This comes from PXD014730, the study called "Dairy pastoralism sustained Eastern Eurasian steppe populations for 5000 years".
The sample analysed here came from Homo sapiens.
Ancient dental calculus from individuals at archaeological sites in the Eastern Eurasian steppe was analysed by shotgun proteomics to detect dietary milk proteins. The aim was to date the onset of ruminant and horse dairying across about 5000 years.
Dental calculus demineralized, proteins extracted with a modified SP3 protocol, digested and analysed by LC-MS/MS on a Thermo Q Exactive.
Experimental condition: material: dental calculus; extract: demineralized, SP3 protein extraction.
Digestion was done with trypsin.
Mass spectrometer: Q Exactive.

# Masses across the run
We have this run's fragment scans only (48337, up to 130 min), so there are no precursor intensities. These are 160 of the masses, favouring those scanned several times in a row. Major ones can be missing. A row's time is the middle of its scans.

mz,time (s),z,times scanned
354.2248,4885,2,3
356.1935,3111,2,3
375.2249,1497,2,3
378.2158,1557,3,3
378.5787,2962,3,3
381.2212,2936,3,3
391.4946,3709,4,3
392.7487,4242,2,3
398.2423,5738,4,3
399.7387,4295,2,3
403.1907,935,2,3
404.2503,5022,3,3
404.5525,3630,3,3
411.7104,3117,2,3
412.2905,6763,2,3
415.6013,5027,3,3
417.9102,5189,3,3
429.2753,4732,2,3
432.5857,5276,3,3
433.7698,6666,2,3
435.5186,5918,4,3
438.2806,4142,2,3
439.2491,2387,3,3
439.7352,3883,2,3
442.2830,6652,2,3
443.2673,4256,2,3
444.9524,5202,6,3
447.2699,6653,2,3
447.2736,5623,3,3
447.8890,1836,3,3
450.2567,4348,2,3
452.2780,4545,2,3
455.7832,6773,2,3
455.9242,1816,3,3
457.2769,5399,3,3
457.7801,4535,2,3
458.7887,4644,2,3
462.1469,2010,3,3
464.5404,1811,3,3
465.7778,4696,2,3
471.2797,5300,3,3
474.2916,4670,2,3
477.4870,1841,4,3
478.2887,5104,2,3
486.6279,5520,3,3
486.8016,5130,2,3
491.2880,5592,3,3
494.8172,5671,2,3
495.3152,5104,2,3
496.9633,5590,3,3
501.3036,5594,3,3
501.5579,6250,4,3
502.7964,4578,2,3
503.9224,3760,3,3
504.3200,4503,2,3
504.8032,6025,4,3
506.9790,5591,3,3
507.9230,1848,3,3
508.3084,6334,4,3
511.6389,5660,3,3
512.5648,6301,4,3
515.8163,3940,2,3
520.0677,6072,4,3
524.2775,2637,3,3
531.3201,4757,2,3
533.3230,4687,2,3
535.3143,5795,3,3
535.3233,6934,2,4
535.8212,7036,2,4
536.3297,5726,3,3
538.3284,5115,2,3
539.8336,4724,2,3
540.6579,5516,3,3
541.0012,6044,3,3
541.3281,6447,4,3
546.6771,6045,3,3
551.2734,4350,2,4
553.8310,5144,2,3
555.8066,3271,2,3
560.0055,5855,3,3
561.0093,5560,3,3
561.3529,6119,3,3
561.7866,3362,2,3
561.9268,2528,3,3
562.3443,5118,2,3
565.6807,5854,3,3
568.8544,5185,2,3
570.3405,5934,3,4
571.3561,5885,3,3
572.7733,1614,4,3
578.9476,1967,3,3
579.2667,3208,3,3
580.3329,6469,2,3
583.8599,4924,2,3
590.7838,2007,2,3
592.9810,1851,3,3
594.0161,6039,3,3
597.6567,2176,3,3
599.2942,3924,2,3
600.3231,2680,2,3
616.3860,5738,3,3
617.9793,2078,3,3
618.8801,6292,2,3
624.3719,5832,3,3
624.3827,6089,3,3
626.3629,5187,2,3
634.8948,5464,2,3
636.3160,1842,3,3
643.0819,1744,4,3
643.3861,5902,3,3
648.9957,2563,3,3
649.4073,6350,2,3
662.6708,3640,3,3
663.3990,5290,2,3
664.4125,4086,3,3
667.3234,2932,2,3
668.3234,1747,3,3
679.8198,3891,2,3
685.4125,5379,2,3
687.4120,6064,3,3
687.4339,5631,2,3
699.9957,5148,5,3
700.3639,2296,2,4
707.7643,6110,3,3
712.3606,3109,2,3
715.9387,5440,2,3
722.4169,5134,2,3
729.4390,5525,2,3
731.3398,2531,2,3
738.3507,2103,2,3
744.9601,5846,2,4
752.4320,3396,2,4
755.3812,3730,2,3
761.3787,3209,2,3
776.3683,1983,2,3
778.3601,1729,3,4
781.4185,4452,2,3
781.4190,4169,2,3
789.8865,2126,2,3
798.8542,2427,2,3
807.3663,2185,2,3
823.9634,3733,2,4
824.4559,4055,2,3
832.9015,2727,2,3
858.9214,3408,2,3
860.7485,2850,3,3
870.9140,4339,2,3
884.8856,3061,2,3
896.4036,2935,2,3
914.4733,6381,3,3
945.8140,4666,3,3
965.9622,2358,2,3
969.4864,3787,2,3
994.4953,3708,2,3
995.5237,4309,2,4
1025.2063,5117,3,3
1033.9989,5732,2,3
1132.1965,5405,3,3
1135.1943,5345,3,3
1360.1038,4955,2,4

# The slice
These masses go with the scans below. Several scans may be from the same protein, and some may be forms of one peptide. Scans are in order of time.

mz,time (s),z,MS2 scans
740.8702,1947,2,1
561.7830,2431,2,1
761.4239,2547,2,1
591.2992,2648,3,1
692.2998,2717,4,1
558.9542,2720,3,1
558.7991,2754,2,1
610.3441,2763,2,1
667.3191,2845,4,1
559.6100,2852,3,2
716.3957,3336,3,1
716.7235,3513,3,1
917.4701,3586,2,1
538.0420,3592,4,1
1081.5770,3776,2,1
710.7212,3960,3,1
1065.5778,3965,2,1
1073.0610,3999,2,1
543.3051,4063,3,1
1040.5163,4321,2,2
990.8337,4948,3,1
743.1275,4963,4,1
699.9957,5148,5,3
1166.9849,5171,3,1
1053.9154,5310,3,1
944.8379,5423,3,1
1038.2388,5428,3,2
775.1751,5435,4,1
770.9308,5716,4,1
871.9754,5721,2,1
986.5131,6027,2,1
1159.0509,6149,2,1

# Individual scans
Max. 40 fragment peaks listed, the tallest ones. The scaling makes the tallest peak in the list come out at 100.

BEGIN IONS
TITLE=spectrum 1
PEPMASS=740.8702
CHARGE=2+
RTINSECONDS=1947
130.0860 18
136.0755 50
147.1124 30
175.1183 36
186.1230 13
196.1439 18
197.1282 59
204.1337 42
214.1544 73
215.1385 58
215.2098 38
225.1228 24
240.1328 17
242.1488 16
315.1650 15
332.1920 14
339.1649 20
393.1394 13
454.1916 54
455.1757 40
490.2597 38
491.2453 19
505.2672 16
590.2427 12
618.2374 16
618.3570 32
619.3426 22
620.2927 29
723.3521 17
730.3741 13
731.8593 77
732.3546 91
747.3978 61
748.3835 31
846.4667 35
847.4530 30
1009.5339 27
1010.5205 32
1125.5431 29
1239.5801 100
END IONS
Peak assignments: {"147.11": "y1", "204.13": "y2", "332.19": "y3", "490.26": "y5", "618.36": "y6", "747.40": "y7", "846.47": "y8", "1009.53": "y9", "505.27": "y9^2+", "1239.58": "y11", "620.29": "y11^2+", "242.15": "b2", "130.09": "y1-NH3", "186.12": "y2-H2O", "315.17": "y3-NH3", "730.37": "y7-NH3", "225.12": "b2-NH3", "339.16": "b3-H2O", "454.19": "b4-H2O", "455.18": "b4-NH3", "618.24": "b5-NH3", "214.15": "a2", "731.86": "p-H2O^2+", "732.35": "p-NH3^2+", "136.08": "Y immonium"}
Proposed sequence: QIN[Deamidated]DYVEKGTQGK
ID confidence: low
Lower-ranked matches: none

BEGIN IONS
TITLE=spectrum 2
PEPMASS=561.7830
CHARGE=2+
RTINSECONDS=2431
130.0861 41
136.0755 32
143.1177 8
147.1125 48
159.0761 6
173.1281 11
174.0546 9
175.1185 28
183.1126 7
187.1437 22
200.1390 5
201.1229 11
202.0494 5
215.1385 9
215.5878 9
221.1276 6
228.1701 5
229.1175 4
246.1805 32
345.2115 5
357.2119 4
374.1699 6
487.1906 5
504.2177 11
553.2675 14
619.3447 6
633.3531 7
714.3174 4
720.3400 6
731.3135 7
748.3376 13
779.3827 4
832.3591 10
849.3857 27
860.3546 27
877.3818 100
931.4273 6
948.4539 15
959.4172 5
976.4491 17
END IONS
Peak assignments: {"147.11": "y1", "246.18": "y2", "619.34": "y5", "504.22": "b3", "748.34": "b5", "877.38": "b6", "976.45": "b7", "130.09": "y1-NH3", "228.17": "y2-H2O", "357.21": "y3-H2O", "487.19": "b3-NH3", "731.31": "b5-NH3", "860.35": "b6-NH3", "959.42": "b7-NH3", "720.34": "a5", "849.39": "a6", "948.45": "a7", "553.27": "p-NH3^2+", "201.12": "internal EV-CO", "229.12": "internal EV", "374.17": "internal PFE"}
Proposed sequence: W[Dioxidation]ERPFEVK
ID confidence: fairly high
Lower-ranked matches: none

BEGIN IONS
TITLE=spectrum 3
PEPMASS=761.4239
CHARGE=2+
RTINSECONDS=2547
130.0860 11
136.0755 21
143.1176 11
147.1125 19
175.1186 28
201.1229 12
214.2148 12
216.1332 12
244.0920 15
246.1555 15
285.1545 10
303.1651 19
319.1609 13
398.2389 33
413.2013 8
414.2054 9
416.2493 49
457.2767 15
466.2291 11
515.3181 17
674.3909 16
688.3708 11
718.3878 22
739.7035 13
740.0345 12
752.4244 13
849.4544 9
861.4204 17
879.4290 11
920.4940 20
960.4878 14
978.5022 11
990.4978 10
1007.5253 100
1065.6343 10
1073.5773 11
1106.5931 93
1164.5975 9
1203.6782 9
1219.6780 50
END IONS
Peak assignments: {"147.11": "y1", "319.16": "y3", "466.23": "y4", "849.45": "y7", "920.49": "y8", "1007.53": "y9", "1106.59": "y10", "1219.68": "y11", "674.39": "y12^2+", "303.17": "b3", "416.25": "b4", "515.32": "b5", "1203.68": "b11", "688.37": "b13^2+", "130.09": "y1-NH3", "718.39": "y6-NH3", "990.50": "y9-NH3", "285.15": "b3-H2O", "398.24": "b4-H2O", "216.13": "internal SK"}
Proposed sequence: SSKLVSANRLFGDK
ID confidence: high
Lower-ranked matches: none

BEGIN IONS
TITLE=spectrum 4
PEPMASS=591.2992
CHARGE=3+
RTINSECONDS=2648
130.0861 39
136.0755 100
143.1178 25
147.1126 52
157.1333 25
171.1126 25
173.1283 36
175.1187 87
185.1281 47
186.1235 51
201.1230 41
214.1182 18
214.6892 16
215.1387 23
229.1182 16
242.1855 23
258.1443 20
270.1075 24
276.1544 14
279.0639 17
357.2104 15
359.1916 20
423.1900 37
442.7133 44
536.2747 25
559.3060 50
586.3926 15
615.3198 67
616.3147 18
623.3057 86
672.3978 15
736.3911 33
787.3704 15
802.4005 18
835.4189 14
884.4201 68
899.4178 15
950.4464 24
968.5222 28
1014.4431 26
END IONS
Peak assignments: {"147.11": "y1", "276.15": "y2", "423.19": "y3", "536.27": "y4", "623.31": "y5", "736.39": "y6", "899.42": "y7", "1014.44": "y8", "242.19": "b2", "130.09": "y1-NH3", "258.14": "y2-H2O", "359.19": "y3-CH4SO", "559.31": "y5-CH4SO", "835.42": "y7-CH4SO", "950.45": "y8-CH4SO"}
Proposed sequence: IKVTTSQDM[Dioxidation]LSIM[Oxidation]EK
ID confidence: fairly high
Lower-ranked matches: none

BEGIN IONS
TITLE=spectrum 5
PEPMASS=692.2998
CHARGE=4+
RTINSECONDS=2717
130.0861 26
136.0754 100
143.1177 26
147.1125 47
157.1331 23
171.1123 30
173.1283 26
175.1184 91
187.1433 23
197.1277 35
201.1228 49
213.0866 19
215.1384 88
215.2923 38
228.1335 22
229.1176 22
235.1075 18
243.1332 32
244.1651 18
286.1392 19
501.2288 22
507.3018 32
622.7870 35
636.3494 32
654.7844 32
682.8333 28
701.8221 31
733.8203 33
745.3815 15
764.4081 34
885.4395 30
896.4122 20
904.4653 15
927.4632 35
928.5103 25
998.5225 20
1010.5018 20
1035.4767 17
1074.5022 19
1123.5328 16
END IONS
Peak assignments: {"175.12": "y1", "507.30": "y4", "636.35": "y5", "764.41": "y6", "927.46": "y7", "1074.50": "y8", "654.78": "y10^2+", "733.82": "y12^2+", "243.13": "b2", "1010.50": "y8-CH4SO", "622.79": "y10-CH4SO^2+", "701.82": "y12-CH4SO^2+", "1035.48": "b9-H2O", "215.14": "a2", "136.08": "Y immonium"}
Proposed sequence: ELFYKADGESC[Carbamidomethyl]SASM[Oxidation]M[Oxidation]YQEGKFR
ID confidence: fairly high
Lower-ranked matches: none

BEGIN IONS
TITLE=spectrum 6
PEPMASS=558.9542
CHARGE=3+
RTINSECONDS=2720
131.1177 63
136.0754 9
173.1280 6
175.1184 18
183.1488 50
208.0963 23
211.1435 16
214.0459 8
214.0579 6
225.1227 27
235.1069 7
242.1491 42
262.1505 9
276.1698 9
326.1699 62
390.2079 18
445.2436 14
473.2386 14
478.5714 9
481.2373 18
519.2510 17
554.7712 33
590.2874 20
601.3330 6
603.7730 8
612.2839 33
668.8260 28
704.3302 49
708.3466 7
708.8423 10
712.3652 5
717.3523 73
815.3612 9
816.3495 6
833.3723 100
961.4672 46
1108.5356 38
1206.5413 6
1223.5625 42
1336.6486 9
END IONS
Peak assignments: {"175.12": "y1", "262.15": "y2", "390.21": "y3", "519.25": "y4", "590.29": "y5", "704.33": "y6", "833.37": "y7", "961.47": "y8", "481.24": "y8^2+", "1108.54": "y9", "554.77": "y9^2+", "1223.56": "y10", "612.28": "y10^2+", "1336.65": "y11", "668.83": "y11^2+", "717.35": "y12^2+", "478.57": "y12^3+", "242.15": "b2", "815.36": "y7-H2O", "816.35": "y7-NH3", "1206.54": "y10-NH3", "603.77": "y10-NH3^2+", "708.35": "y12-H2O^2+", "708.84": "y12-NH3^2+", "225.12": "b2-NH3", "183.15": "internal PL-CO", "211.14": "internal PL", "276.17": "internal FK", "326.17": "internal PLD", "473.24": "internal PLDF", "601.33": "internal PLDFK"}
Proposed sequence: LQPLDFKENAEQSR
ID confidence: high
Lower-ranked matches: none

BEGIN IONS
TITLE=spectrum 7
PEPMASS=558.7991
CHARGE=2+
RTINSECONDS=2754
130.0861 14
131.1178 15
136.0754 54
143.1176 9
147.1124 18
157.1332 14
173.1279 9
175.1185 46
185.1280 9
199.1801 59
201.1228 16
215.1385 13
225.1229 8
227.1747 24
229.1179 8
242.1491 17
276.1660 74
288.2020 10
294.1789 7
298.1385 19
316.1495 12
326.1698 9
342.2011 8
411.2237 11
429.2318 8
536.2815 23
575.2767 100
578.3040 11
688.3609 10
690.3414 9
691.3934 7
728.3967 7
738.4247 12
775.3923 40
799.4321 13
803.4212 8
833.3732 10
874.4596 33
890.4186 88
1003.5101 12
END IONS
Peak assignments: {"175.12": "y1", "276.17": "y2", "575.28": "y5", "688.36": "y6", "775.39": "y7", "890.42": "y8", "1003.51": "y9", "227.17": "b2", "342.20": "b3", "429.23": "b4", "411.22": "b4-H2O", "199.18": "a2", "173.13": "internal SL-CO", "201.12": "internal SL", "229.12": "internal LD", "298.14": "internal LDS-H2O", "316.15": "internal LDS"}
Proposed sequence: LLDSLPSDTR
ID confidence: high
Lower-ranked matches: none

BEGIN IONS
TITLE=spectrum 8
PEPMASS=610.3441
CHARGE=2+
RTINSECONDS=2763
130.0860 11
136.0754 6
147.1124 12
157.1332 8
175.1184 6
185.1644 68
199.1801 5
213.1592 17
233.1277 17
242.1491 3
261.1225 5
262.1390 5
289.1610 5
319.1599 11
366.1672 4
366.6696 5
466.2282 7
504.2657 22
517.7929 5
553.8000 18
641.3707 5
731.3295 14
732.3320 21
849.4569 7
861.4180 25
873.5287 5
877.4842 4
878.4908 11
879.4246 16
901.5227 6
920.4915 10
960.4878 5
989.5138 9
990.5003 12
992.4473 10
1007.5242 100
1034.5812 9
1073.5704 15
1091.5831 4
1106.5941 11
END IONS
Relative to scan 3, the neutral mass is about 302.16 Da lighter. Shared peaks include scan 3's y1, y3, y4, y7, y8, y9 and y10. Moved by the same mass: that scan's b5 to 213.16 (b2 here), b11 to 901.52 (b8 here).
Peak assignments: {"147.11": "y1", "262.14": "y2", "319.16": "y3", "466.23": "y4", "849.46": "y7", "920.49": "y8", "1007.52": "y9", "504.27": "y9^2+", "1106.59": "y10", "553.80": "y10^2+", "213.16": "b2", "641.37": "b6", "901.52": "b8", "1073.57": "b10", "130.09": "y1-NH3", "989.51": "y9-H2O", "990.50": "y9-NH3", "185.16": "a2", "873.53": "a8"}
Proposed sequence: LVSANRLFGDK
ID confidence: high
Lower-ranked matches: none

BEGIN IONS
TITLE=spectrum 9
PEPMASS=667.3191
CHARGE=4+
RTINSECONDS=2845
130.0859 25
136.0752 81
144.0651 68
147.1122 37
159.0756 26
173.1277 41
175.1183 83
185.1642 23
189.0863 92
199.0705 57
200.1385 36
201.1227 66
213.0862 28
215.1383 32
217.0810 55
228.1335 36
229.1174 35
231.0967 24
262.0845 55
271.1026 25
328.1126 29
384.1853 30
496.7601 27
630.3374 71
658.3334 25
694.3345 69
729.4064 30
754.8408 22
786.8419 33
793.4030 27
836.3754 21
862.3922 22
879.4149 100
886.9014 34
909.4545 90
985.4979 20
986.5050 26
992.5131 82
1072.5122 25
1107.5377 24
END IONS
Peak assignments: {"175.12": "y1", "694.33": "y5", "793.40": "y6", "217.08": "b2", "199.07": "b2-H2O", "328.11": "b3-H2O", "189.09": "a2"}
Proposed sequence: DTEEEDFHVDQVTTVKVPMM[Dioxidation]KR
ID confidence: very low
Lower-ranked matches: DTEEEDFHVDQVTTVKVPM[Dioxidation]MKR (very low)
The doubt is over which residue is modified.

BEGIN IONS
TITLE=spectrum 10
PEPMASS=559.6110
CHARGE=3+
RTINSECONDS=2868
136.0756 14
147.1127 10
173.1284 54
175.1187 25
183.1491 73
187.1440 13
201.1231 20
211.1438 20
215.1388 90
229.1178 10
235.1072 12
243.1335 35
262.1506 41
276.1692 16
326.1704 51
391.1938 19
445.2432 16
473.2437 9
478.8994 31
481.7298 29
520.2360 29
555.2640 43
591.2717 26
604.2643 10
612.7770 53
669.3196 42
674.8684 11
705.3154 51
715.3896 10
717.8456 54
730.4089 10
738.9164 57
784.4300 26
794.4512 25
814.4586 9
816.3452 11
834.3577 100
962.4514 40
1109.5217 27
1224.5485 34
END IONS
Peak assignments: {"175.12": "y1", "262.15": "y2", "391.19": "y3", "520.24": "y4", "591.27": "y5", "705.32": "y6", "834.36": "y7", "962.45": "y8", "481.73": "y8^2+", "1109.52": "y9", "555.26": "y9^2+", "1224.55": "y10", "612.78": "y10^2+", "669.32": "y11^2+", "717.85": "y12^2+", "478.90": "y12^3+", "243.13": "b2", "816.35": "y7-H2O", "604.26": "y10-NH3^2+", "215.14": "a2", "183.15": "internal PL-CO", "201.12": "internal LD-CO", "211.14": "internal PL", "229.12": "internal LD", "276.17": "internal FK", "326.17": "internal PLD"}
Proposed sequence: LQ[Deamidated]PLDFKENAEQ[Deamidated]SR
ID confidence: high
Lower-ranked matches: none

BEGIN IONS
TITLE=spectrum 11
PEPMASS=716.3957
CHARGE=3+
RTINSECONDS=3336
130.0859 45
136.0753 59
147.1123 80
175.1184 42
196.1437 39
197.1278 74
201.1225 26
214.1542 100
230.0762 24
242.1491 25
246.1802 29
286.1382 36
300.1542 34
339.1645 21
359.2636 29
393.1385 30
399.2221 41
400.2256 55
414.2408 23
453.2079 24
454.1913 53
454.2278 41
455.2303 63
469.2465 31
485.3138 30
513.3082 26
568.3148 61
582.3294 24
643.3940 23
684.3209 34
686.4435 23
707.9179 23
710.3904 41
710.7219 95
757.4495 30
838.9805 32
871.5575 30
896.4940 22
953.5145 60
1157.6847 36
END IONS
Peak assignments: {"147.11": "y1", "246.18": "y2", "359.26": "y3", "686.44": "y6", "871.56": "y8", "1157.68": "y11", "643.39": "y12^2+", "707.92": "y13^2+", "757.45": "y14^2+", "838.98": "y15^2+", "896.49": "y16^2+", "953.51": "y17^2+", "242.15": "b2", "130.09": "y1-NH3", "339.16": "b3-NH3", "453.21": "b4-H2O", "454.19": "b4-NH3", "214.15": "a2", "710.39": "p-H2O^3+", "710.72": "p-NH3^3+", "230.08": "internal ND", "393.14": "internal NDY", "136.08": "Y immonium"}
Proposed sequence: QINDYVEKGTQGKIVDLVK
ID confidence: high
Lower-ranked matches: none

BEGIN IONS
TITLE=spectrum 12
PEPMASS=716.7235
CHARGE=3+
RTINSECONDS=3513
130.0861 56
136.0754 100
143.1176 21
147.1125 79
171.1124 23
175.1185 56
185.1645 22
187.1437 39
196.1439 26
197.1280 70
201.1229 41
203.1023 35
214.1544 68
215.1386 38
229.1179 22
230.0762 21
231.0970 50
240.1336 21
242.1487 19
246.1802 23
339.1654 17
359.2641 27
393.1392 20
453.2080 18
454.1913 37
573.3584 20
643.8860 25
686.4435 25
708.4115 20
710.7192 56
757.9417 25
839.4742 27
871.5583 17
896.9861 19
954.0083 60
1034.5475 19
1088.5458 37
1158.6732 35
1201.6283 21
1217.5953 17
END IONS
Against scan 11, this peptide measures about 0.98 Da heavier. The peaks in common include that scan's b2, y1, y2, y3, y6 and y8. Shifted by that mass, divided by the ion's charge: scan 11's y11 to 1158.67, y12^2+ to 643.89, y13^2+ to 708.41, y14^2+ to 757.94, y15^2+ to 839.47.
Peak assignments: {"147.11": "y1", "246.18": "y2", "359.26": "y3", "573.36": "y5", "686.44": "y6", "871.56": "y8", "1158.67": "y11", "643.89": "y12^2+", "708.41": "y13^2+", "757.94": "y14^2+", "839.47": "y15^2+", "896.99": "y16^2+", "954.01": "y17^2+", "242.15": "b2", "130.09": "y1-NH3", "339.17": "b3-NH3", "453.21": "b4-H2O", "454.19": "b4-NH3", "214.15": "a2", "710.72": "p-H2O^3+", "201.12": "internal VE-CO", "203.10": "internal TQ[Deamidated]-CO", "229.12": "internal VE", "230.08": "internal ND", "231.10": "internal TQ[Deamidated]", "393.14": "internal NDY", "136.08": "Y immonium"}
Proposed sequence: QINDYVEKGTQ[Deamidated]GKIVDLVK
ID confidence: fairly high
Lower-ranked matches: none

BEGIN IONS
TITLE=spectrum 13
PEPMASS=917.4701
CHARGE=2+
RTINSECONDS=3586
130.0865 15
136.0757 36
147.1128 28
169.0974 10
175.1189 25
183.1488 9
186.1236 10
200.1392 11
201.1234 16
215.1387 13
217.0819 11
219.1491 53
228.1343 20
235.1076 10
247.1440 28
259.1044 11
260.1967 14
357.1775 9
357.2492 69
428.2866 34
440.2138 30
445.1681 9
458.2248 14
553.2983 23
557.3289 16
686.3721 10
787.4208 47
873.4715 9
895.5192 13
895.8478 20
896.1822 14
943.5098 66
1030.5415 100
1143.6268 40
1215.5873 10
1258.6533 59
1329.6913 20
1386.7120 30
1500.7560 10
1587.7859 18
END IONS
Peak assignments: {"147.11": "y1", "260.20": "y2", "357.25": "y3", "428.29": "y4", "557.33": "y5", "686.37": "y6", "787.42": "y7", "943.51": "y9", "1030.54": "y10", "1143.63": "y11", "1258.65": "y12", "1329.69": "y13", "1386.71": "y14", "1500.76": "y15", "1587.79": "y16", "247.14": "b2", "130.09": "y1-NH3", "219.15": "a2", "169.10": "internal AP", "201.12": "internal LS", "235.11": "internal FS", "259.10": "internal SNG", "357.18": "internal GADL"}
Proposed sequence: VFSNGADLSGVTEEAPLK
ID confidence: high
Lower-ranked matches: none

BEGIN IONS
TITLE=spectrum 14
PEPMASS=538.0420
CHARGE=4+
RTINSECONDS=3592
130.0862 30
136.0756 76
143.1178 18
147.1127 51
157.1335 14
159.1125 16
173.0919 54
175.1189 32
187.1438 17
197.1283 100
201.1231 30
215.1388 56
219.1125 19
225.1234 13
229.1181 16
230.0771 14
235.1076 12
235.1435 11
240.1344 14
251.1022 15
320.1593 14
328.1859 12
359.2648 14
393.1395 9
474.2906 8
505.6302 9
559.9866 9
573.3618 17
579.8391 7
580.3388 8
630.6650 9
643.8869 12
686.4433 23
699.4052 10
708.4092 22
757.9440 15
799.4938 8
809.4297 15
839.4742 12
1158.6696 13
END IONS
Peak assignments: {"147.11": "y1", "359.26": "y3", "474.29": "y4", "573.36": "y5", "686.44": "y6", "1158.67": "y11", "579.84": "y11^2+", "643.89": "y12^2+", "708.41": "y13^2+", "757.94": "y14^2+", "505.63": "y14^3+", "839.47": "y15^2+", "559.99": "y15^3+", "130.09": "y1-NH3", "699.41": "y13-H2O^2+", "225.12": "b2-H2O", "215.14": "a2", "201.12": "internal VE-CO", "229.12": "internal VE", "230.08": "internal ND", "328.19": "internal IVD", "393.14": "internal NDY", "136.08": "Y immonium", "580.34": "y11^2+ iso1"}
Proposed sequence: Q[Deamidated]INDYVEKGTQ[Deamidated]GKIVDLVK
ID confidence: low
Lower-ranked matches: QIN[Deamidated]DYVEKGTQ[Deamidated]GKIVDLVK (very low); QINDYVEKGTQ[Deamidated]GKIVDLVK via the M+1 peak (very low)

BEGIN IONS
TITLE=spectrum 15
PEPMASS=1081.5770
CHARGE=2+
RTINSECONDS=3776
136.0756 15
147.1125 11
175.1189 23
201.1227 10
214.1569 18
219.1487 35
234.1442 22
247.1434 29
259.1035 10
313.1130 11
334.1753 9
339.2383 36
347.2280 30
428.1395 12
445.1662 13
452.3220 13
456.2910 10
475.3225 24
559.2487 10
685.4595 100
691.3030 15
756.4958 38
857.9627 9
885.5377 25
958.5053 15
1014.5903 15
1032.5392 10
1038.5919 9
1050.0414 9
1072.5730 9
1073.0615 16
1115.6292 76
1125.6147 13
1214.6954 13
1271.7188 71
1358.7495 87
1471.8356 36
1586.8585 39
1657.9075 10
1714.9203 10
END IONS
Compared with scan 13, this peptide measures about 328.21 Da heavier. The peaks in common include scan 13's b2 and y1. Moved by the same mass: that scan's y3 to 685.46 (y6 here), y4 to 756.50 (y7 here), y5 to 885.54 (y8 here), y7 to 1115.63 (y10 here), y9 to 1271.72 (y12 here).
Peak assignments: {"147.11": "y1", "234.14": "y2", "347.23": "y3", "475.32": "y4", "685.46": "y6", "756.50": "y7", "885.54": "y8", "1115.63": "y10", "1214.70": "y11", "1271.72": "y12", "1358.75": "y13", "1471.84": "y14", "1586.86": "y15", "1657.91": "y16", "1714.92": "y17", "857.96": "y17^2+", "958.51": "y19^2+", "247.14": "b2", "334.18": "b3", "691.30": "b7", "559.25": "b6-NH3", "219.15": "a2", "1073.06": "p-NH3^2+", "201.12": "internal LS", "259.10": "internal SNG", "339.24": "internal PLK", "452.32": "internal PLKL"}
Proposed sequence: VFSNGADLSGVTEEAPLKLSK
ID confidence: high
Lower-ranked matches: none

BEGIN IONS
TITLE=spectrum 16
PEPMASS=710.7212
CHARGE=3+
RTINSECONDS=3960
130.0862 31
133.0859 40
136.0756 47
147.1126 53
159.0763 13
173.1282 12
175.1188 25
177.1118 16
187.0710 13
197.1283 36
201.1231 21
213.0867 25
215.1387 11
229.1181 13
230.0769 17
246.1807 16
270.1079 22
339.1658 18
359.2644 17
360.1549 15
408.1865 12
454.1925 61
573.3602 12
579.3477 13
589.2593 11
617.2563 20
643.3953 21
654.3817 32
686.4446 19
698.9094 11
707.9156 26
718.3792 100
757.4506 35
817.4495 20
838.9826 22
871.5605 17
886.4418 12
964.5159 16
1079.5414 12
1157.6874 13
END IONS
Relative to scan 11, this peptide measures about 17.02 Da lighter. Recurring here: scan 11's y3, y6, y8, y11, y12^2+, y13^2+, y14^2+ and y15^2+.
Peak assignments: {"147.11": "y1", "246.18": "y2", "359.26": "y3", "573.36": "y5", "686.44": "y6", "871.56": "y8", "1157.69": "y11", "579.35": "y11^2+", "643.40": "y12^2+", "707.92": "y13^2+", "757.45": "y14^2+", "838.98": "y15^2+", "339.17": "b3", "454.19": "b4", "617.26": "b5", "886.44": "b16^2+", "130.09": "y1-NH3", "698.91": "y13-H2O^2+", "197.13": "a2", "589.26": "a5", "159.08": "internal GT", "201.12": "internal VE-CO", "229.12": "internal VE", "230.08": "internal ND", "136.08": "Y immonium"}
Proposed sequence: [Gln->pyro-Glu]-QINDYVEKGTQGKIVDLVK
ID confidence: high
Lower-ranked matches: none

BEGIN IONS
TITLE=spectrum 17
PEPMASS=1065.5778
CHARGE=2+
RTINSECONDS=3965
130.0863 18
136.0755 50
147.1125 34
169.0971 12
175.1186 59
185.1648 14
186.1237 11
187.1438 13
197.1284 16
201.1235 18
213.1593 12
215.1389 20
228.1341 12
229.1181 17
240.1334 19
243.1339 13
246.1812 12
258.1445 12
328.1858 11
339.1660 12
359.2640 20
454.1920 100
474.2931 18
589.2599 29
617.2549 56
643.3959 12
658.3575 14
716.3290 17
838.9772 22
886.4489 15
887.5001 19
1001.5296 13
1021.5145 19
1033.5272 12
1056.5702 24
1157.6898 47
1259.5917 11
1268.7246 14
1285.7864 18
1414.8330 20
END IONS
The same neutral mass as scan 16, in a different charge state and at about the same time. The peaks in common include scan 16's b5, b16^2+, y1, y2, y3, y11, y12^2+ and y15^2+.
Peak assignments: {"147.11": "y1", "246.18": "y2", "359.26": "y3", "474.29": "y4", "1157.69": "y11", "1285.79": "y12", "643.40": "y12^2+", "1414.83": "y13", "838.98": "y15^2+", "339.17": "b3", "454.19": "b4", "617.25": "b5", "716.33": "b6", "1259.59": "b11", "886.45": "b16^2+", "130.09": "y1-NH3", "887.50": "y16-H2O^2+", "197.13": "a2", "589.26": "a5", "1056.57": "p-H2O^2+", "185.16": "internal IV-CO", "186.12": "internal KG", "201.12": "internal VE-CO", "213.16": "internal IV", "228.13": "internal IN", "229.12": "internal VE", "240.13": "internal EK-H2O", "258.14": "internal EK", "328.19": "internal IVD", "136.08": "Y immonium"}
Proposed sequence: [Gln->pyro-Glu]-QINDYVEKGTQGKIVDLVK
ID confidence: high
Lower-ranked matches: none

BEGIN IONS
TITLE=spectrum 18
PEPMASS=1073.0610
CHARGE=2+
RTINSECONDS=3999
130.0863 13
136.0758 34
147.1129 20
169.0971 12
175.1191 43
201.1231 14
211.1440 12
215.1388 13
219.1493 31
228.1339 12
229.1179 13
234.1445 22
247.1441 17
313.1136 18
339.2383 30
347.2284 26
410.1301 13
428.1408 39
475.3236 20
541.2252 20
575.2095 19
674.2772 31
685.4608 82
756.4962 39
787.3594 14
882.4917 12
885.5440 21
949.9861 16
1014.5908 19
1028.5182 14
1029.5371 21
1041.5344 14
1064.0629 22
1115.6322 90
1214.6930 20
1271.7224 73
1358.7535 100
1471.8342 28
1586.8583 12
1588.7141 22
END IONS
Against scan 15, the neutral mass is about 17.03 Da lighter. The peaks in common include that scan's y7, y8, y10, y11, y12, y13, y14 and y15. Shifted by that mass, divided by the ion's charge: that scan's b7 to 674.28, y19^2+ to 949.99.
Peak assignments: {"147.11": "y1", "234.14": "y2", "347.23": "y3", "475.32": "y4", "685.46": "y6", "756.50": "y7", "885.54": "y8", "1014.59": "y9", "1115.63": "y10", "1214.69": "y11", "1271.72": "y12", "1358.75": "y13", "1471.83": "y14", "1586.86": "y15", "949.99": "y19^2+", "247.14": "b2", "674.28": "b7", "787.36": "b8", "130.09": "y1-NH3", "219.15": "a2", "1064.06": "p-H2O^2+", "169.10": "internal AP", "201.12": "internal LS", "211.14": "internal PL", "229.12": "internal DL", "313.11": "internal SN[Ammonia-loss]GA", "339.24": "internal PLK"}
Proposed sequence: VFSN[Ammonia-loss]GADLSGVTEEAPLKLSK
ID confidence: medium
Lower-ranked matches: none

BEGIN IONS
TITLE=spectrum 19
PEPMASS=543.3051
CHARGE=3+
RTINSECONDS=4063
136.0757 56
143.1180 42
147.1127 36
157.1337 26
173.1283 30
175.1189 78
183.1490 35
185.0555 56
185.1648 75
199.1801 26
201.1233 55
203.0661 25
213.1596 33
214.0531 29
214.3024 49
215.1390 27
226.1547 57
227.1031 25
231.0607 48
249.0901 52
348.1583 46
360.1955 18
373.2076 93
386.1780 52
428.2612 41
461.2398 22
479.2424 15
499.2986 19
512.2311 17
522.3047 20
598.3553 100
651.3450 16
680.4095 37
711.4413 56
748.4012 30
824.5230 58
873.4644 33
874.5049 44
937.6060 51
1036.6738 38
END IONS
Peak assignments: {"147.11": "y1", "373.21": "y3", "598.36": "y5", "711.44": "y6", "824.52": "y7", "937.61": "y8", "1036.67": "y9", "231.06": "b2", "203.07": "a2", "348.16": "internal TM[Oxidation]V", "360.20": "internal M[Oxidation]VL", "461.24": "internal ITM[Oxidation]V"}
Proposed sequence: DDITM[Oxidation]VLILPKPEK
ID confidence: high
Lower-ranked matches: none

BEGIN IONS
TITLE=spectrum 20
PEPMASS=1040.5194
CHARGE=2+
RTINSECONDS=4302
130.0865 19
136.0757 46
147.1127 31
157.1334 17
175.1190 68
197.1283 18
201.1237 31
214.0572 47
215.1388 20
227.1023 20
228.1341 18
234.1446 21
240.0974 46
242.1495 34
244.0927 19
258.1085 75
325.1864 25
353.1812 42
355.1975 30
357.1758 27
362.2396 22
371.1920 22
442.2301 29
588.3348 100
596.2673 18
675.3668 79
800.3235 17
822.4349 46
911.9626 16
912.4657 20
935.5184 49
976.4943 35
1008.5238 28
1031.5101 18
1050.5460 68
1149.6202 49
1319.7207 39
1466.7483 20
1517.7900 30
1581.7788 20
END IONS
Peak assignments: {"147.11": "y1", "234.14": "y2", "362.24": "y3", "588.33": "y5", "675.37": "y6", "822.43": "y7", "935.52": "y8", "1050.55": "y9", "1149.62": "y10", "1319.72": "y12", "1466.75": "y13", "1581.78": "y14", "911.96": "y16^2+", "258.11": "b2", "371.19": "b3", "130.09": "y1-NH3", "1517.79": "y14-CH4SO", "240.10": "b2-H2O", "353.18": "b3-H2O", "596.27": "b5-H2O", "800.32": "b7-H2O", "1008.52": "p-CH4SO^2+", "1031.51": "p-H2O^2+", "227.10": "internal PE", "242.15": "internal QL", "244.09": "internal QD", "355.20": "internal PEK", "357.18": "internal LQD", "442.23": "internal SPEK", "912.47": "y16^2+ iso1"}
Proposed sequence: EQLQDM[Oxidation]GLVDLFSPEKSK
ID confidence: high
Lower-ranked matches: none

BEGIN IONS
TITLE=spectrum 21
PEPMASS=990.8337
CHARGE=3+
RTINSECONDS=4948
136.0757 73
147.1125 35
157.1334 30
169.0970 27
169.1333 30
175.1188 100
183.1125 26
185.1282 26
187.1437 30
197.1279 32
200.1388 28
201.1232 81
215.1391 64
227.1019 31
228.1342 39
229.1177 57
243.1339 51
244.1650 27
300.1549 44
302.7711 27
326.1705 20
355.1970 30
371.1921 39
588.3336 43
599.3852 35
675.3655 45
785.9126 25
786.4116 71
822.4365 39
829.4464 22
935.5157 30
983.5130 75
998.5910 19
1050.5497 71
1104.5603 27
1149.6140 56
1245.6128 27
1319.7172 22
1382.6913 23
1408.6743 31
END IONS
Peak assignments: {"147.11": "y1", "588.33": "y5", "675.37": "y6", "822.44": "y7", "935.52": "y8", "1050.55": "y9", "1149.61": "y10", "1319.72": "y12", "1104.56": "y19^2+", "243.13": "b2", "215.14": "a2", "355.20": "internal PEK", "371.19": "internal EQL"}
Proposed sequence: IEDGFSLKEQLQDM[Oxidation]GLVDLFSPEKSK via the M+1 peak
ID confidence: fairly high
Lower-ranked matches: none

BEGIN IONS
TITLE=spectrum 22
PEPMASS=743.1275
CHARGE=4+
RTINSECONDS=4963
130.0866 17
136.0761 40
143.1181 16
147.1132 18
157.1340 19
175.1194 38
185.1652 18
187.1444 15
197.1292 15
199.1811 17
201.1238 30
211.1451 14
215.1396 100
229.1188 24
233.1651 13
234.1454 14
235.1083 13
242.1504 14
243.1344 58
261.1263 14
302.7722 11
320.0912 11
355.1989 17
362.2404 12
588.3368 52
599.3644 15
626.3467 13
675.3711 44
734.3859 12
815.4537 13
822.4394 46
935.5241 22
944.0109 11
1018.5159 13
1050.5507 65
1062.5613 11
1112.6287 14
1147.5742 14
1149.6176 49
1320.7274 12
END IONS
Relative to scan 20, the neutral mass is about 889.46 Da heavier. Shared peaks include scan 20's y2, y3, y5, y6, y7, y8, y9 and y10. Moved by the same mass: scan 20's b2 to 1147.57 (b10 here).
Peak assignments: {"147.11": "y1", "234.15": "y2", "362.24": "y3", "588.34": "y5", "675.37": "y6", "822.44": "y7", "935.52": "y8", "1050.55": "y9", "1149.62": "y10", "243.13": "b2", "1147.57": "b10", "130.09": "y1-NH3", "215.14": "a2", "201.12": "internal SL", "229.12": "internal DL", "235.11": "internal FS", "242.15": "internal QL", "320.09": "internal DM[Oxidation]G", "355.20": "internal PEK"}
Proposed sequence: IEDGFSLKEQLQDM[Oxidation]GLVDLFSPEKSK
ID confidence: fairly high
Lower-ranked matches: none

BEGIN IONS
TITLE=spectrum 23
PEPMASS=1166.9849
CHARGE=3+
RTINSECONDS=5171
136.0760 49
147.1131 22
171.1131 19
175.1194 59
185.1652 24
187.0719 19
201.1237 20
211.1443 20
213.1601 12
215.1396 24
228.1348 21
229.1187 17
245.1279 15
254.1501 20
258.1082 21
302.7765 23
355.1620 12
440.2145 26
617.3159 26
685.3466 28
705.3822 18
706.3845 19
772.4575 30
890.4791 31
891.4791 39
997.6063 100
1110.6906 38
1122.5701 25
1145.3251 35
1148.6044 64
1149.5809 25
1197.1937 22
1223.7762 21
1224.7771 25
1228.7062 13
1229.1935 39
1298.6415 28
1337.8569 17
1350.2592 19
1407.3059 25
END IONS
Peak assignments: {"147.11": "y1", "772.46": "y7", "997.61": "y9", "1110.69": "y10", "1223.78": "y11", "1228.71": "y22^2+", "171.11": "b2", "685.35": "b7", "201.12": "y2-NH3", "440.21": "b5-H2O", "258.11": "internal AEG", "1224.78": "y11 iso1"}
Proposed sequence: VAEGTQVLELPFKGDDITM[Oxidation]VLILPKPEKSLAK via the M+3 peak
ID confidence: medium
Lower-ranked matches: VAEGTQVLELP[Oxidation]FKGDDITMVLILPKPEKSLAK via the M+3 peak (very low)
The doubt is over which residue is modified.

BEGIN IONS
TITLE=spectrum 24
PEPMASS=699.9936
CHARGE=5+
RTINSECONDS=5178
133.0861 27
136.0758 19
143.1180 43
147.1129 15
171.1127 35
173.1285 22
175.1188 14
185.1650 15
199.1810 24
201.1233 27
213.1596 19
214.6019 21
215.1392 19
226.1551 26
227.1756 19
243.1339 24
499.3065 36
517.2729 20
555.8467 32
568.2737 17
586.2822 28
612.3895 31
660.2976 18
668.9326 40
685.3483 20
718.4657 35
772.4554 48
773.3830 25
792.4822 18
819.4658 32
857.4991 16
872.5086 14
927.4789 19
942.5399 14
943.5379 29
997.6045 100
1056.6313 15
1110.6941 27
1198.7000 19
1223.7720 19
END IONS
Peak assignments: {"147.11": "y1", "772.46": "y7", "997.60": "y9", "499.31": "y9^2+", "1110.69": "y10", "555.85": "y10^2+", "1223.77": "y11", "612.39": "y11^2+", "668.93": "y12^2+", "718.47": "y13^2+", "819.47": "y22^3+", "171.11": "b2", "586.28": "b6", "685.35": "b7", "927.48": "b9", "201.12": "y2-NH3", "568.27": "b6-H2O", "143.12": "a2", "185.17": "internal VL-CO", "199.18": "internal LI-CO", "213.16": "internal VL", "215.14": "internal IT", "226.16": "internal PK", "227.18": "internal LI", "243.13": "internal LE", "660.30": "internal PFKGDD"}
Proposed sequence: VAEGTQVLELPFKGDDITM[Oxidation]VLILPKPEKSLAK
ID confidence: fairly high
Lower-ranked matches: none

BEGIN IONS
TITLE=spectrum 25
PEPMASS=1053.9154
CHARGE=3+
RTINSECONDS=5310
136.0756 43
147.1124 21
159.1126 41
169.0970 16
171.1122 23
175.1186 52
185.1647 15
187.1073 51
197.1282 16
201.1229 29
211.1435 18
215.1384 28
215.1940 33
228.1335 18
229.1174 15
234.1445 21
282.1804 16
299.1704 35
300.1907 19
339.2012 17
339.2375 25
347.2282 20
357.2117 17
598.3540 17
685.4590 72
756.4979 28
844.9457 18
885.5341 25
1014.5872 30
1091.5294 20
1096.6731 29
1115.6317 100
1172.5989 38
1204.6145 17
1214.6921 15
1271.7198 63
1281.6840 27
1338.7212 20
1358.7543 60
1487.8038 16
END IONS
Compared with scan 15, the neutral mass is about 997.58 Da heavier. The peaks in common include scan 15's y3, y6, y7, y8, y10, y11, y12 and y13.
Peak assignments: {"147.11": "y1", "234.14": "y2", "347.23": "y3", "685.46": "y6", "756.50": "y7", "885.53": "y8", "1014.59": "y9", "1115.63": "y10", "1214.69": "y11", "1271.72": "y12", "1358.75": "y13", "1281.68": "y25^2+", "187.11": "b2", "300.19": "b3", "357.21": "b4", "598.35": "b6", "1096.67": "b11", "844.95": "b17^2+", "169.10": "b2-H2O", "282.18": "b3-H2O", "339.20": "b4-H2O", "159.11": "a2", "171.11": "internal LG", "197.13": "internal IT-H2O", "201.12": "internal LS", "211.14": "internal PL", "215.14": "internal IT", "229.12": "internal DL", "299.17": "internal LGQ", "339.24": "internal PLK"}
Proposed sequence: SVLGQLGITKVFSN[Deamidated]GADLSGVTEEAPLKLSK
ID confidence: fairly high
Lower-ranked matches: none

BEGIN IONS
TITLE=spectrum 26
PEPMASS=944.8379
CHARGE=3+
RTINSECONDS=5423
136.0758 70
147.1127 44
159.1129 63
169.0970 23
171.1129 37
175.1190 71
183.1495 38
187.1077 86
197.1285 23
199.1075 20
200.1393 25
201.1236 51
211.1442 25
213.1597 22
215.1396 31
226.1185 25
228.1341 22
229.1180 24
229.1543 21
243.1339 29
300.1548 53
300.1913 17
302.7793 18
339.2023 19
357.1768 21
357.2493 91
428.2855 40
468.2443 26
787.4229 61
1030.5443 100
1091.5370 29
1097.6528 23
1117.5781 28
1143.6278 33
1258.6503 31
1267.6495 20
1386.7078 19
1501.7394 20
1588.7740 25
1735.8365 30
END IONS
Compared with scan 25, this peptide measures about 327.23 Da lighter. Recurring here: scan 25's b2, b3 and y1.
Peak assignments: {"147.11": "y1", "357.25": "y3", "428.29": "y4", "787.42": "y7", "1030.54": "y10", "1143.63": "y11", "1258.65": "y12", "1386.71": "y14", "1501.74": "y15", "1588.77": "y16", "1735.84": "y17", "1117.58": "y22^2+", "187.11": "b2", "300.19": "b3", "1097.65": "b11", "169.10": "b2-H2O", "339.20": "b4-H2O", "468.24": "b5-H2O", "159.11": "a2", "171.11": "internal LG", "183.15": "internal PL-CO", "197.13": "internal IT-H2O", "201.12": "internal LS", "211.14": "internal PL", "213.16": "internal VL", "215.14": "internal IT", "229.12": "internal DL", "243.13": "internal Q[Deamidated]L", "300.15": "internal LGQ[Deamidated]", "357.18": "internal GQ[Deamidated]LG"}
Proposed sequence: SVLGQ[Deamidated]LGITKVFSN[Deamidated]GADLSGVTEEAPLK
ID confidence: fairly high
Lower-ranked matches: SVLGQLGITKVFSN[Deamidated]GADLSGVTEEAPLK via the M+1 peak (very low)
Either deamidation, or the instrument picked a heavier isotope.

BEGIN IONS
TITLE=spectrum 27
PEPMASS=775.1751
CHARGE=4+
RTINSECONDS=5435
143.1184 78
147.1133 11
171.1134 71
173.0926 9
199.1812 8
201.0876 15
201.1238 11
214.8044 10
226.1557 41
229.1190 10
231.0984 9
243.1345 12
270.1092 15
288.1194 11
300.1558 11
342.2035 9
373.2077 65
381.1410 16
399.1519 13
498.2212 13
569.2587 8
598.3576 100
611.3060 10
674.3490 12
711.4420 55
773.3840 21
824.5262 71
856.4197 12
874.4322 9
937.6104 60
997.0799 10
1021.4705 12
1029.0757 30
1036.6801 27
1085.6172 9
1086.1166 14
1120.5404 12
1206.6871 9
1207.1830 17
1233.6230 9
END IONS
Against scan 19, the neutral mass is about 1469.78 Da heavier. The peaks in common include scan 19's y1, y3, y5, y6, y7, y8 and y9.
Peak assignments: {"147.11": "y1", "373.21": "y3", "598.36": "y5", "711.44": "y6", "824.53": "y7", "937.61": "y8", "1036.68": "y9", "1029.08": "y18^2+", "1085.62": "y19^2+", "1206.69": "y21^2+", "171.11": "b2", "300.16": "b3", "997.08": "y18-CH4SO^2+", "569.26": "b6-H2O", "143.12": "a2", "173.09": "internal AE-CO", "201.09": "internal AE", "201.12": "internal Q[Deamidated]V-CO", "226.16": "internal PK", "229.12": "internal Q[Deamidated]V", "231.10": "internal TQ[Deamidated]", "243.13": "internal LE", "270.11": "internal EGT-H2O", "288.12": "internal EGT", "342.20": "internal Q[Deamidated]VL", "1086.12": "y19^2+ iso1", "1207.18": "y21^2+ iso1"}
Proposed sequence: VAEGTQ[Deamidated]VLELPFKGDDITM[Oxidation]VLILPKPEK
ID confidence: low
Lower-ranked matches: VAEGTQ[Deamidated]VLELP[Oxidation]FKGDDITMVLILPKPEK (very low); VAEGTQVLELPFKGDDITM[Oxidation]VLILPKPEK via the M+1 peak (very low)

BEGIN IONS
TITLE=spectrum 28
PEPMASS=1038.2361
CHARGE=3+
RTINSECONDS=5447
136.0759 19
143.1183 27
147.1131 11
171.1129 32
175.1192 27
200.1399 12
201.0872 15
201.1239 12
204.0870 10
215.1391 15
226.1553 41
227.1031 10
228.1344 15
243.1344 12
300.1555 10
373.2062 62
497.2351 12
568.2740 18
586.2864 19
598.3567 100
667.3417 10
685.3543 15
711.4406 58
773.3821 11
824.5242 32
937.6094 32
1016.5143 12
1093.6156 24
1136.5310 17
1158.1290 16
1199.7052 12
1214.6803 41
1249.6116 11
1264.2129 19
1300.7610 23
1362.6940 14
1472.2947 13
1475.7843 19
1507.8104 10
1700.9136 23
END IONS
Compared with scan 24, the neutral mass is about 383.25 Da lighter. The peaks in common include that scan's b2, b6, b7 and y1.
Peak assignments: {"147.11": "y1", "373.21": "y3", "598.36": "y5", "711.44": "y6", "824.52": "y7", "937.61": "y8", "1199.71": "y10", "1300.76": "y11", "1700.91": "y15", "1093.62": "y19^2+", "1158.13": "y20^2+", "1214.68": "y21^2+", "1264.21": "y22^2+", "171.11": "b2", "300.16": "b3", "586.29": "b6", "685.35": "b7", "568.27": "b6-H2O", "667.34": "b7-H2O", "143.12": "a2", "200.14": "internal QV-CO", "201.09": "internal AE", "215.14": "internal IT", "226.16": "internal PK", "227.10": "internal PE", "228.13": "internal QV", "243.13": "internal LE"}
Proposed sequence: VAEGTQVLELPFKGDDITM[Dioxidation]VLILPKPEK
ID confidence: fairly high
Lower-ranked matches: none

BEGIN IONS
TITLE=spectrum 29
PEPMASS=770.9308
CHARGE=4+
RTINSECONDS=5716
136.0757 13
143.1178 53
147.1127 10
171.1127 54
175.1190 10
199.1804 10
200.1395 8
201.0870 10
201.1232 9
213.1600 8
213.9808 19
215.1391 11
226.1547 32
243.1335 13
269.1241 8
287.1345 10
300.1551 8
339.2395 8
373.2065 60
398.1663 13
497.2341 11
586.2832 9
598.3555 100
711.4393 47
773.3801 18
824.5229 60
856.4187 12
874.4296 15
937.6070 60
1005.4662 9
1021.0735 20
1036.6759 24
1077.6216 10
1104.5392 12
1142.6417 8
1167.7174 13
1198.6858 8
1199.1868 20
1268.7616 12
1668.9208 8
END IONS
Against scan 28, this peptide measures about 31.99 Da lighter. The peaks in common include scan 28's b3, b6, y1, y3, y5, y6, y7 and y8. Shifted by that mass, divided by the ion's charge: that scan's y10 to 1167.72, y11 to 1268.76, y15 to 1668.92, y19^2+ to 1077.62, y21^2+ to 1198.69.
Peak assignments: {"147.11": "y1", "373.21": "y3", "598.36": "y5", "711.44": "y6", "824.52": "y7", "937.61": "y8", "1036.68": "y9", "1167.72": "y10", "1268.76": "y11", "1668.92": "y15", "1021.07": "y18^2+", "1077.62": "y19^2+", "1198.69": "y21^2+", "171.11": "b2", "300.16": "b3", "586.28": "b6", "143.12": "a2", "201.09": "internal AE", "213.16": "internal VL", "215.14": "internal IT", "226.15": "internal PK", "243.13": "internal LE", "269.12": "internal GTQ-H2O", "287.13": "internal GTQ", "339.24": "internal LPK", "1199.19": "y21^2+ iso1"}
Proposed sequence: VAEGTQVLELPFKGDDITMVLILPKPEK
ID confidence: high
Lower-ranked matches: none

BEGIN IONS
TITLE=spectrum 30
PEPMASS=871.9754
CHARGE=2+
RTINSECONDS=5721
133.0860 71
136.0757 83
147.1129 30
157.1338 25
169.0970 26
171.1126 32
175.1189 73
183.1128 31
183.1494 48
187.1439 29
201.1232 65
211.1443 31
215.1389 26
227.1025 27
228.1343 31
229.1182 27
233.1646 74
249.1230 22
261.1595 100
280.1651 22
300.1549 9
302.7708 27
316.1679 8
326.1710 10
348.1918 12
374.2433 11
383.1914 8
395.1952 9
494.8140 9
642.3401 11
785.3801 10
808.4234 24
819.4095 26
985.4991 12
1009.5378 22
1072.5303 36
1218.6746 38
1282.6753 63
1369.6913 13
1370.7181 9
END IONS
Peak assignments: {"147.11": "y1", "395.20": "y3", "785.38": "y7", "985.50": "y9", "1072.53": "y10", "1282.68": "y12", "1369.69": "y13", "261.16": "b2", "374.24": "b3", "808.42": "y8-CH4SO", "1218.67": "y12-CH4SO", "233.16": "a2", "348.19": "internal FLS"}
Proposed sequence: IFLSPLSISTAFAM[Oxidation]TK
ID confidence: high
Lower-ranked matches: none

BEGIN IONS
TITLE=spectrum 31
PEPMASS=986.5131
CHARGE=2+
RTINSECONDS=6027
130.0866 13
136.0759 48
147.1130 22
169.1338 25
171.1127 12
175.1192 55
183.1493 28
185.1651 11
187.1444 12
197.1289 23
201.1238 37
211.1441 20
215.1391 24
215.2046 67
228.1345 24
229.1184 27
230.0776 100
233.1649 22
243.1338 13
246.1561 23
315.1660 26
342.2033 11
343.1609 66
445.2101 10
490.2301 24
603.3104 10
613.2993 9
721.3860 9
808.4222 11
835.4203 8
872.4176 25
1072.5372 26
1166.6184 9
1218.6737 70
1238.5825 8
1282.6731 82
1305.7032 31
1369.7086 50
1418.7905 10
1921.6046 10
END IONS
Compared with scan 30, the neutral mass is about 229.08 Da heavier. Shared peaks include scan 30's y1, y10, y12 and y13. Moved by the same mass: that scan's b2 to 490.23 (b4 here), b3 to 603.31 (b5 here).
Peak assignments: {"147.11": "y1", "613.30": "y5", "872.42": "y8", "1072.54": "y10", "1282.67": "y12", "1369.71": "y13", "230.08": "b2", "343.16": "b3", "490.23": "b4", "603.31": "b5", "130.09": "y1-NH3", "721.39": "y7-CH4SO", "808.42": "y8-CH4SO", "1218.67": "y12-CH4SO", "1305.70": "y13-CH4SO", "1418.79": "y14-CH4SO", "315.17": "a3", "183.15": "internal PL-CO", "201.12": "internal LS", "211.14": "internal PL", "228.13": "internal NI"}
Proposed sequence: DNIFLSPLSISTAFAM[Oxidation]TK
ID confidence: high
Lower-ranked matches: none

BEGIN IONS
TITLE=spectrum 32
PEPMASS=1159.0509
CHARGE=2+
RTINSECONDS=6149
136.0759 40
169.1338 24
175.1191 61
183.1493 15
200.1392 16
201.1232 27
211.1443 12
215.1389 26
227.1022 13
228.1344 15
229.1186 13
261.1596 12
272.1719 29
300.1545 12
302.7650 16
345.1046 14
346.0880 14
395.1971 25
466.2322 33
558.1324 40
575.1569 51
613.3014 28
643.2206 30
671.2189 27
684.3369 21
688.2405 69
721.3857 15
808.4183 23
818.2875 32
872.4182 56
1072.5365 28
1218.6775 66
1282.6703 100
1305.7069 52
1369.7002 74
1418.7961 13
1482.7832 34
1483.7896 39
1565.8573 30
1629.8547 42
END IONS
Peak assignments: {"395.20": "y3", "466.23": "y4", "613.30": "y5", "684.34": "y6", "872.42": "y8", "1072.54": "y10", "1282.67": "y12", "1369.70": "y13", "1482.78": "y14", "1629.85": "y15", "345.10": "b3", "575.16": "b5", "688.24": "b6", "721.39": "y7-CH4SO", "808.42": "y8-CH4SO", "1218.68": "y12-CH4SO", "1305.71": "y13-CH4SO", "1418.80": "y14-CH4SO", "1565.86": "y15-CH4SO", "558.13": "b5-NH3", "671.22": "b6-NH3", "818.29": "b7-NH3", "183.15": "internal PL-CO", "201.12": "internal LS", "211.14": "internal PL", "229.12": "internal N[Deamidated]I", "261.16": "internal IF", "346.09": "internal DN[Deamidated]D", "1483.79": "y14 iso1"}
Proposed sequence: NDN[Deamidated]DN[Deamidated]IFLSPLSISTAFAM[Oxidation]TK
ID confidence: low
Lower-ranked matches: N[Deamidated]DN[Deamidated]DNIFLSPLSISTAFAM[Oxidation]TK (low); N[Deamidated]DNDN[Deamidated]IFLSPLSISTAFAM[Oxidation]TK (very low)
The doubt is over which residue is modified.

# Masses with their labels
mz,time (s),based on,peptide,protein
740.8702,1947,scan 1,QIN[Deamidated]DYVEKGTQGK (uncertain),"SERPINA1, if the peptide is right"
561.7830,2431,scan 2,W[Dioxidation]ERPFEVK,SERPINA1
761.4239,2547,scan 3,SSKLVSANRLFGDK,SERPINC1
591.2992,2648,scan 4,IKVTTSQDM[Dioxidation]LSIM[Oxidation]EK,SERPING1
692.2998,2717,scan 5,ELFYKADGESC[Carbamidomethyl]SASM[Oxidation]M[Oxidation]YQEGKFR,SERPINC1
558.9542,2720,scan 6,LQPLDFKENAEQSR,SERPINC1
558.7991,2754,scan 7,LLDSLPSDTR,SERPING1
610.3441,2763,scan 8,LVSANRLFGDK,SERPINC1
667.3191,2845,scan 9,DTEEEDFHVDQVTTVKVPMM[Dioxidation]KR (only a guess),"SERPINA1, if the peptide is right"
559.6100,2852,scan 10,LQ[Deamidated]PLDFKENAEQ[Deamidated]SR,SERPINC1
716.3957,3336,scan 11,QINDYVEKGTQGKIVDLVK,SERPINA1
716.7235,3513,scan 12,QINDYVEKGTQ[Deamidated]GKIVDLVK,SERPINA1
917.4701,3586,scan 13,VFSNGADLSGVTEEAPLK,SERPINA1
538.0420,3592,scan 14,Q[Deamidated]INDYVEKGTQ[Deamidated]GKIVDLVK (modification uncertain),SERPINA1
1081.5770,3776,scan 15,VFSNGADLSGVTEEAPLKLSK,SERPINA1
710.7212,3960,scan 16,[Gln->pyro-Glu]-QINDYVEKGTQGKIVDLVK,SERPINA1
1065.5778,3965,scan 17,[Gln->pyro-Glu]-QINDYVEKGTQGKIVDLVK,SERPINA1
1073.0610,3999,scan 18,VFSN[Ammonia-loss]GADLSGVTEEAPLKLSK (uncertain),"SERPINA1, if the peptide is right"
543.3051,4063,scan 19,DDITM[Oxidation]VLILPKPEK,SERPINC1
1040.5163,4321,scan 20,EQLQDM[Oxidation]GLVDLFSPEKSK,SERPINC1
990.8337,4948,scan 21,IEDGFSLKEQLQDM[Oxidation]GLVDLFSPEKSK via the M+1 peak,SERPINC1
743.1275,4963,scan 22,IEDGFSLKEQLQDM[Oxidation]GLVDLFSPEKSK,SERPINC1
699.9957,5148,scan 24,VAEGTQVLELPFKGDDITM[Oxidation]VLILPKPEKSLAK,SERPINC1
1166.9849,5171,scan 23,VAEGTQVLELPFKGDDITM[Oxidation]VLILPKPEKSLAK via the M+3 peak (site uncertain),SERPINC1
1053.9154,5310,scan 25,SVLGQLGITKVFSN[Deamidated]GADLSGVTEEAPLKLSK,SERPINA1
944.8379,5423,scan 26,SVLGQ[Deamidated]LGITKVFSN[Deamidated]GADLSGVTEEAPLK,SERPINA1
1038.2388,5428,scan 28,VAEGTQVLELPFKGDDITM[Dioxidation]VLILPKPEK,SERPINC1
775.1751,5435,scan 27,VAEGTQ[Deamidated]VLELPFKGDDITM[Oxidation]VLILPKPEK (modification uncertain),SERPINC1
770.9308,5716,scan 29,VAEGTQVLELPFKGDDITMVLILPKPEK,SERPINC1
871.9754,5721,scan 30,IFLSPLSISTAFAM[Oxidation]TK,SERPINC1
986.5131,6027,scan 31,DNIFLSPLSISTAFAM[Oxidation]TK,SERPINC1
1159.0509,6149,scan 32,NDN[Deamidated]DN[Deamidated]IFLSPLSISTAFAM[Oxidation]TK (site uncertain),SERPINC1

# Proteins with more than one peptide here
- Scans 2, 11, 12, 13, 14, 15, 16, 17, 25 and 26: 6 peptides of Alpha-1-antitrypsin (SERPINA1, P01009). These scans cover residues 180-198, 218-225 and 325-355 of its 418 residues. Scans 1, 9 and 18 may belong here too.
- Scans 3, 5, 6, 8, 10, 19, 20, 21, 22, 23, 24, 27, 28, 29, 30, 31 and 32: 12 peptides of Antithrombin-III (SERPINC1, P01008). These scans cover residues 103-123, 169-182, 202-215, 269-291, 295-326 and 357-382 of its 464 residues.
- Scans 4 and 7: 2 peptides of Plasma protease C1 inhibitor (SERPING1, P05155). These scans cover residues 277-286 and 401-415 of its 500 residues.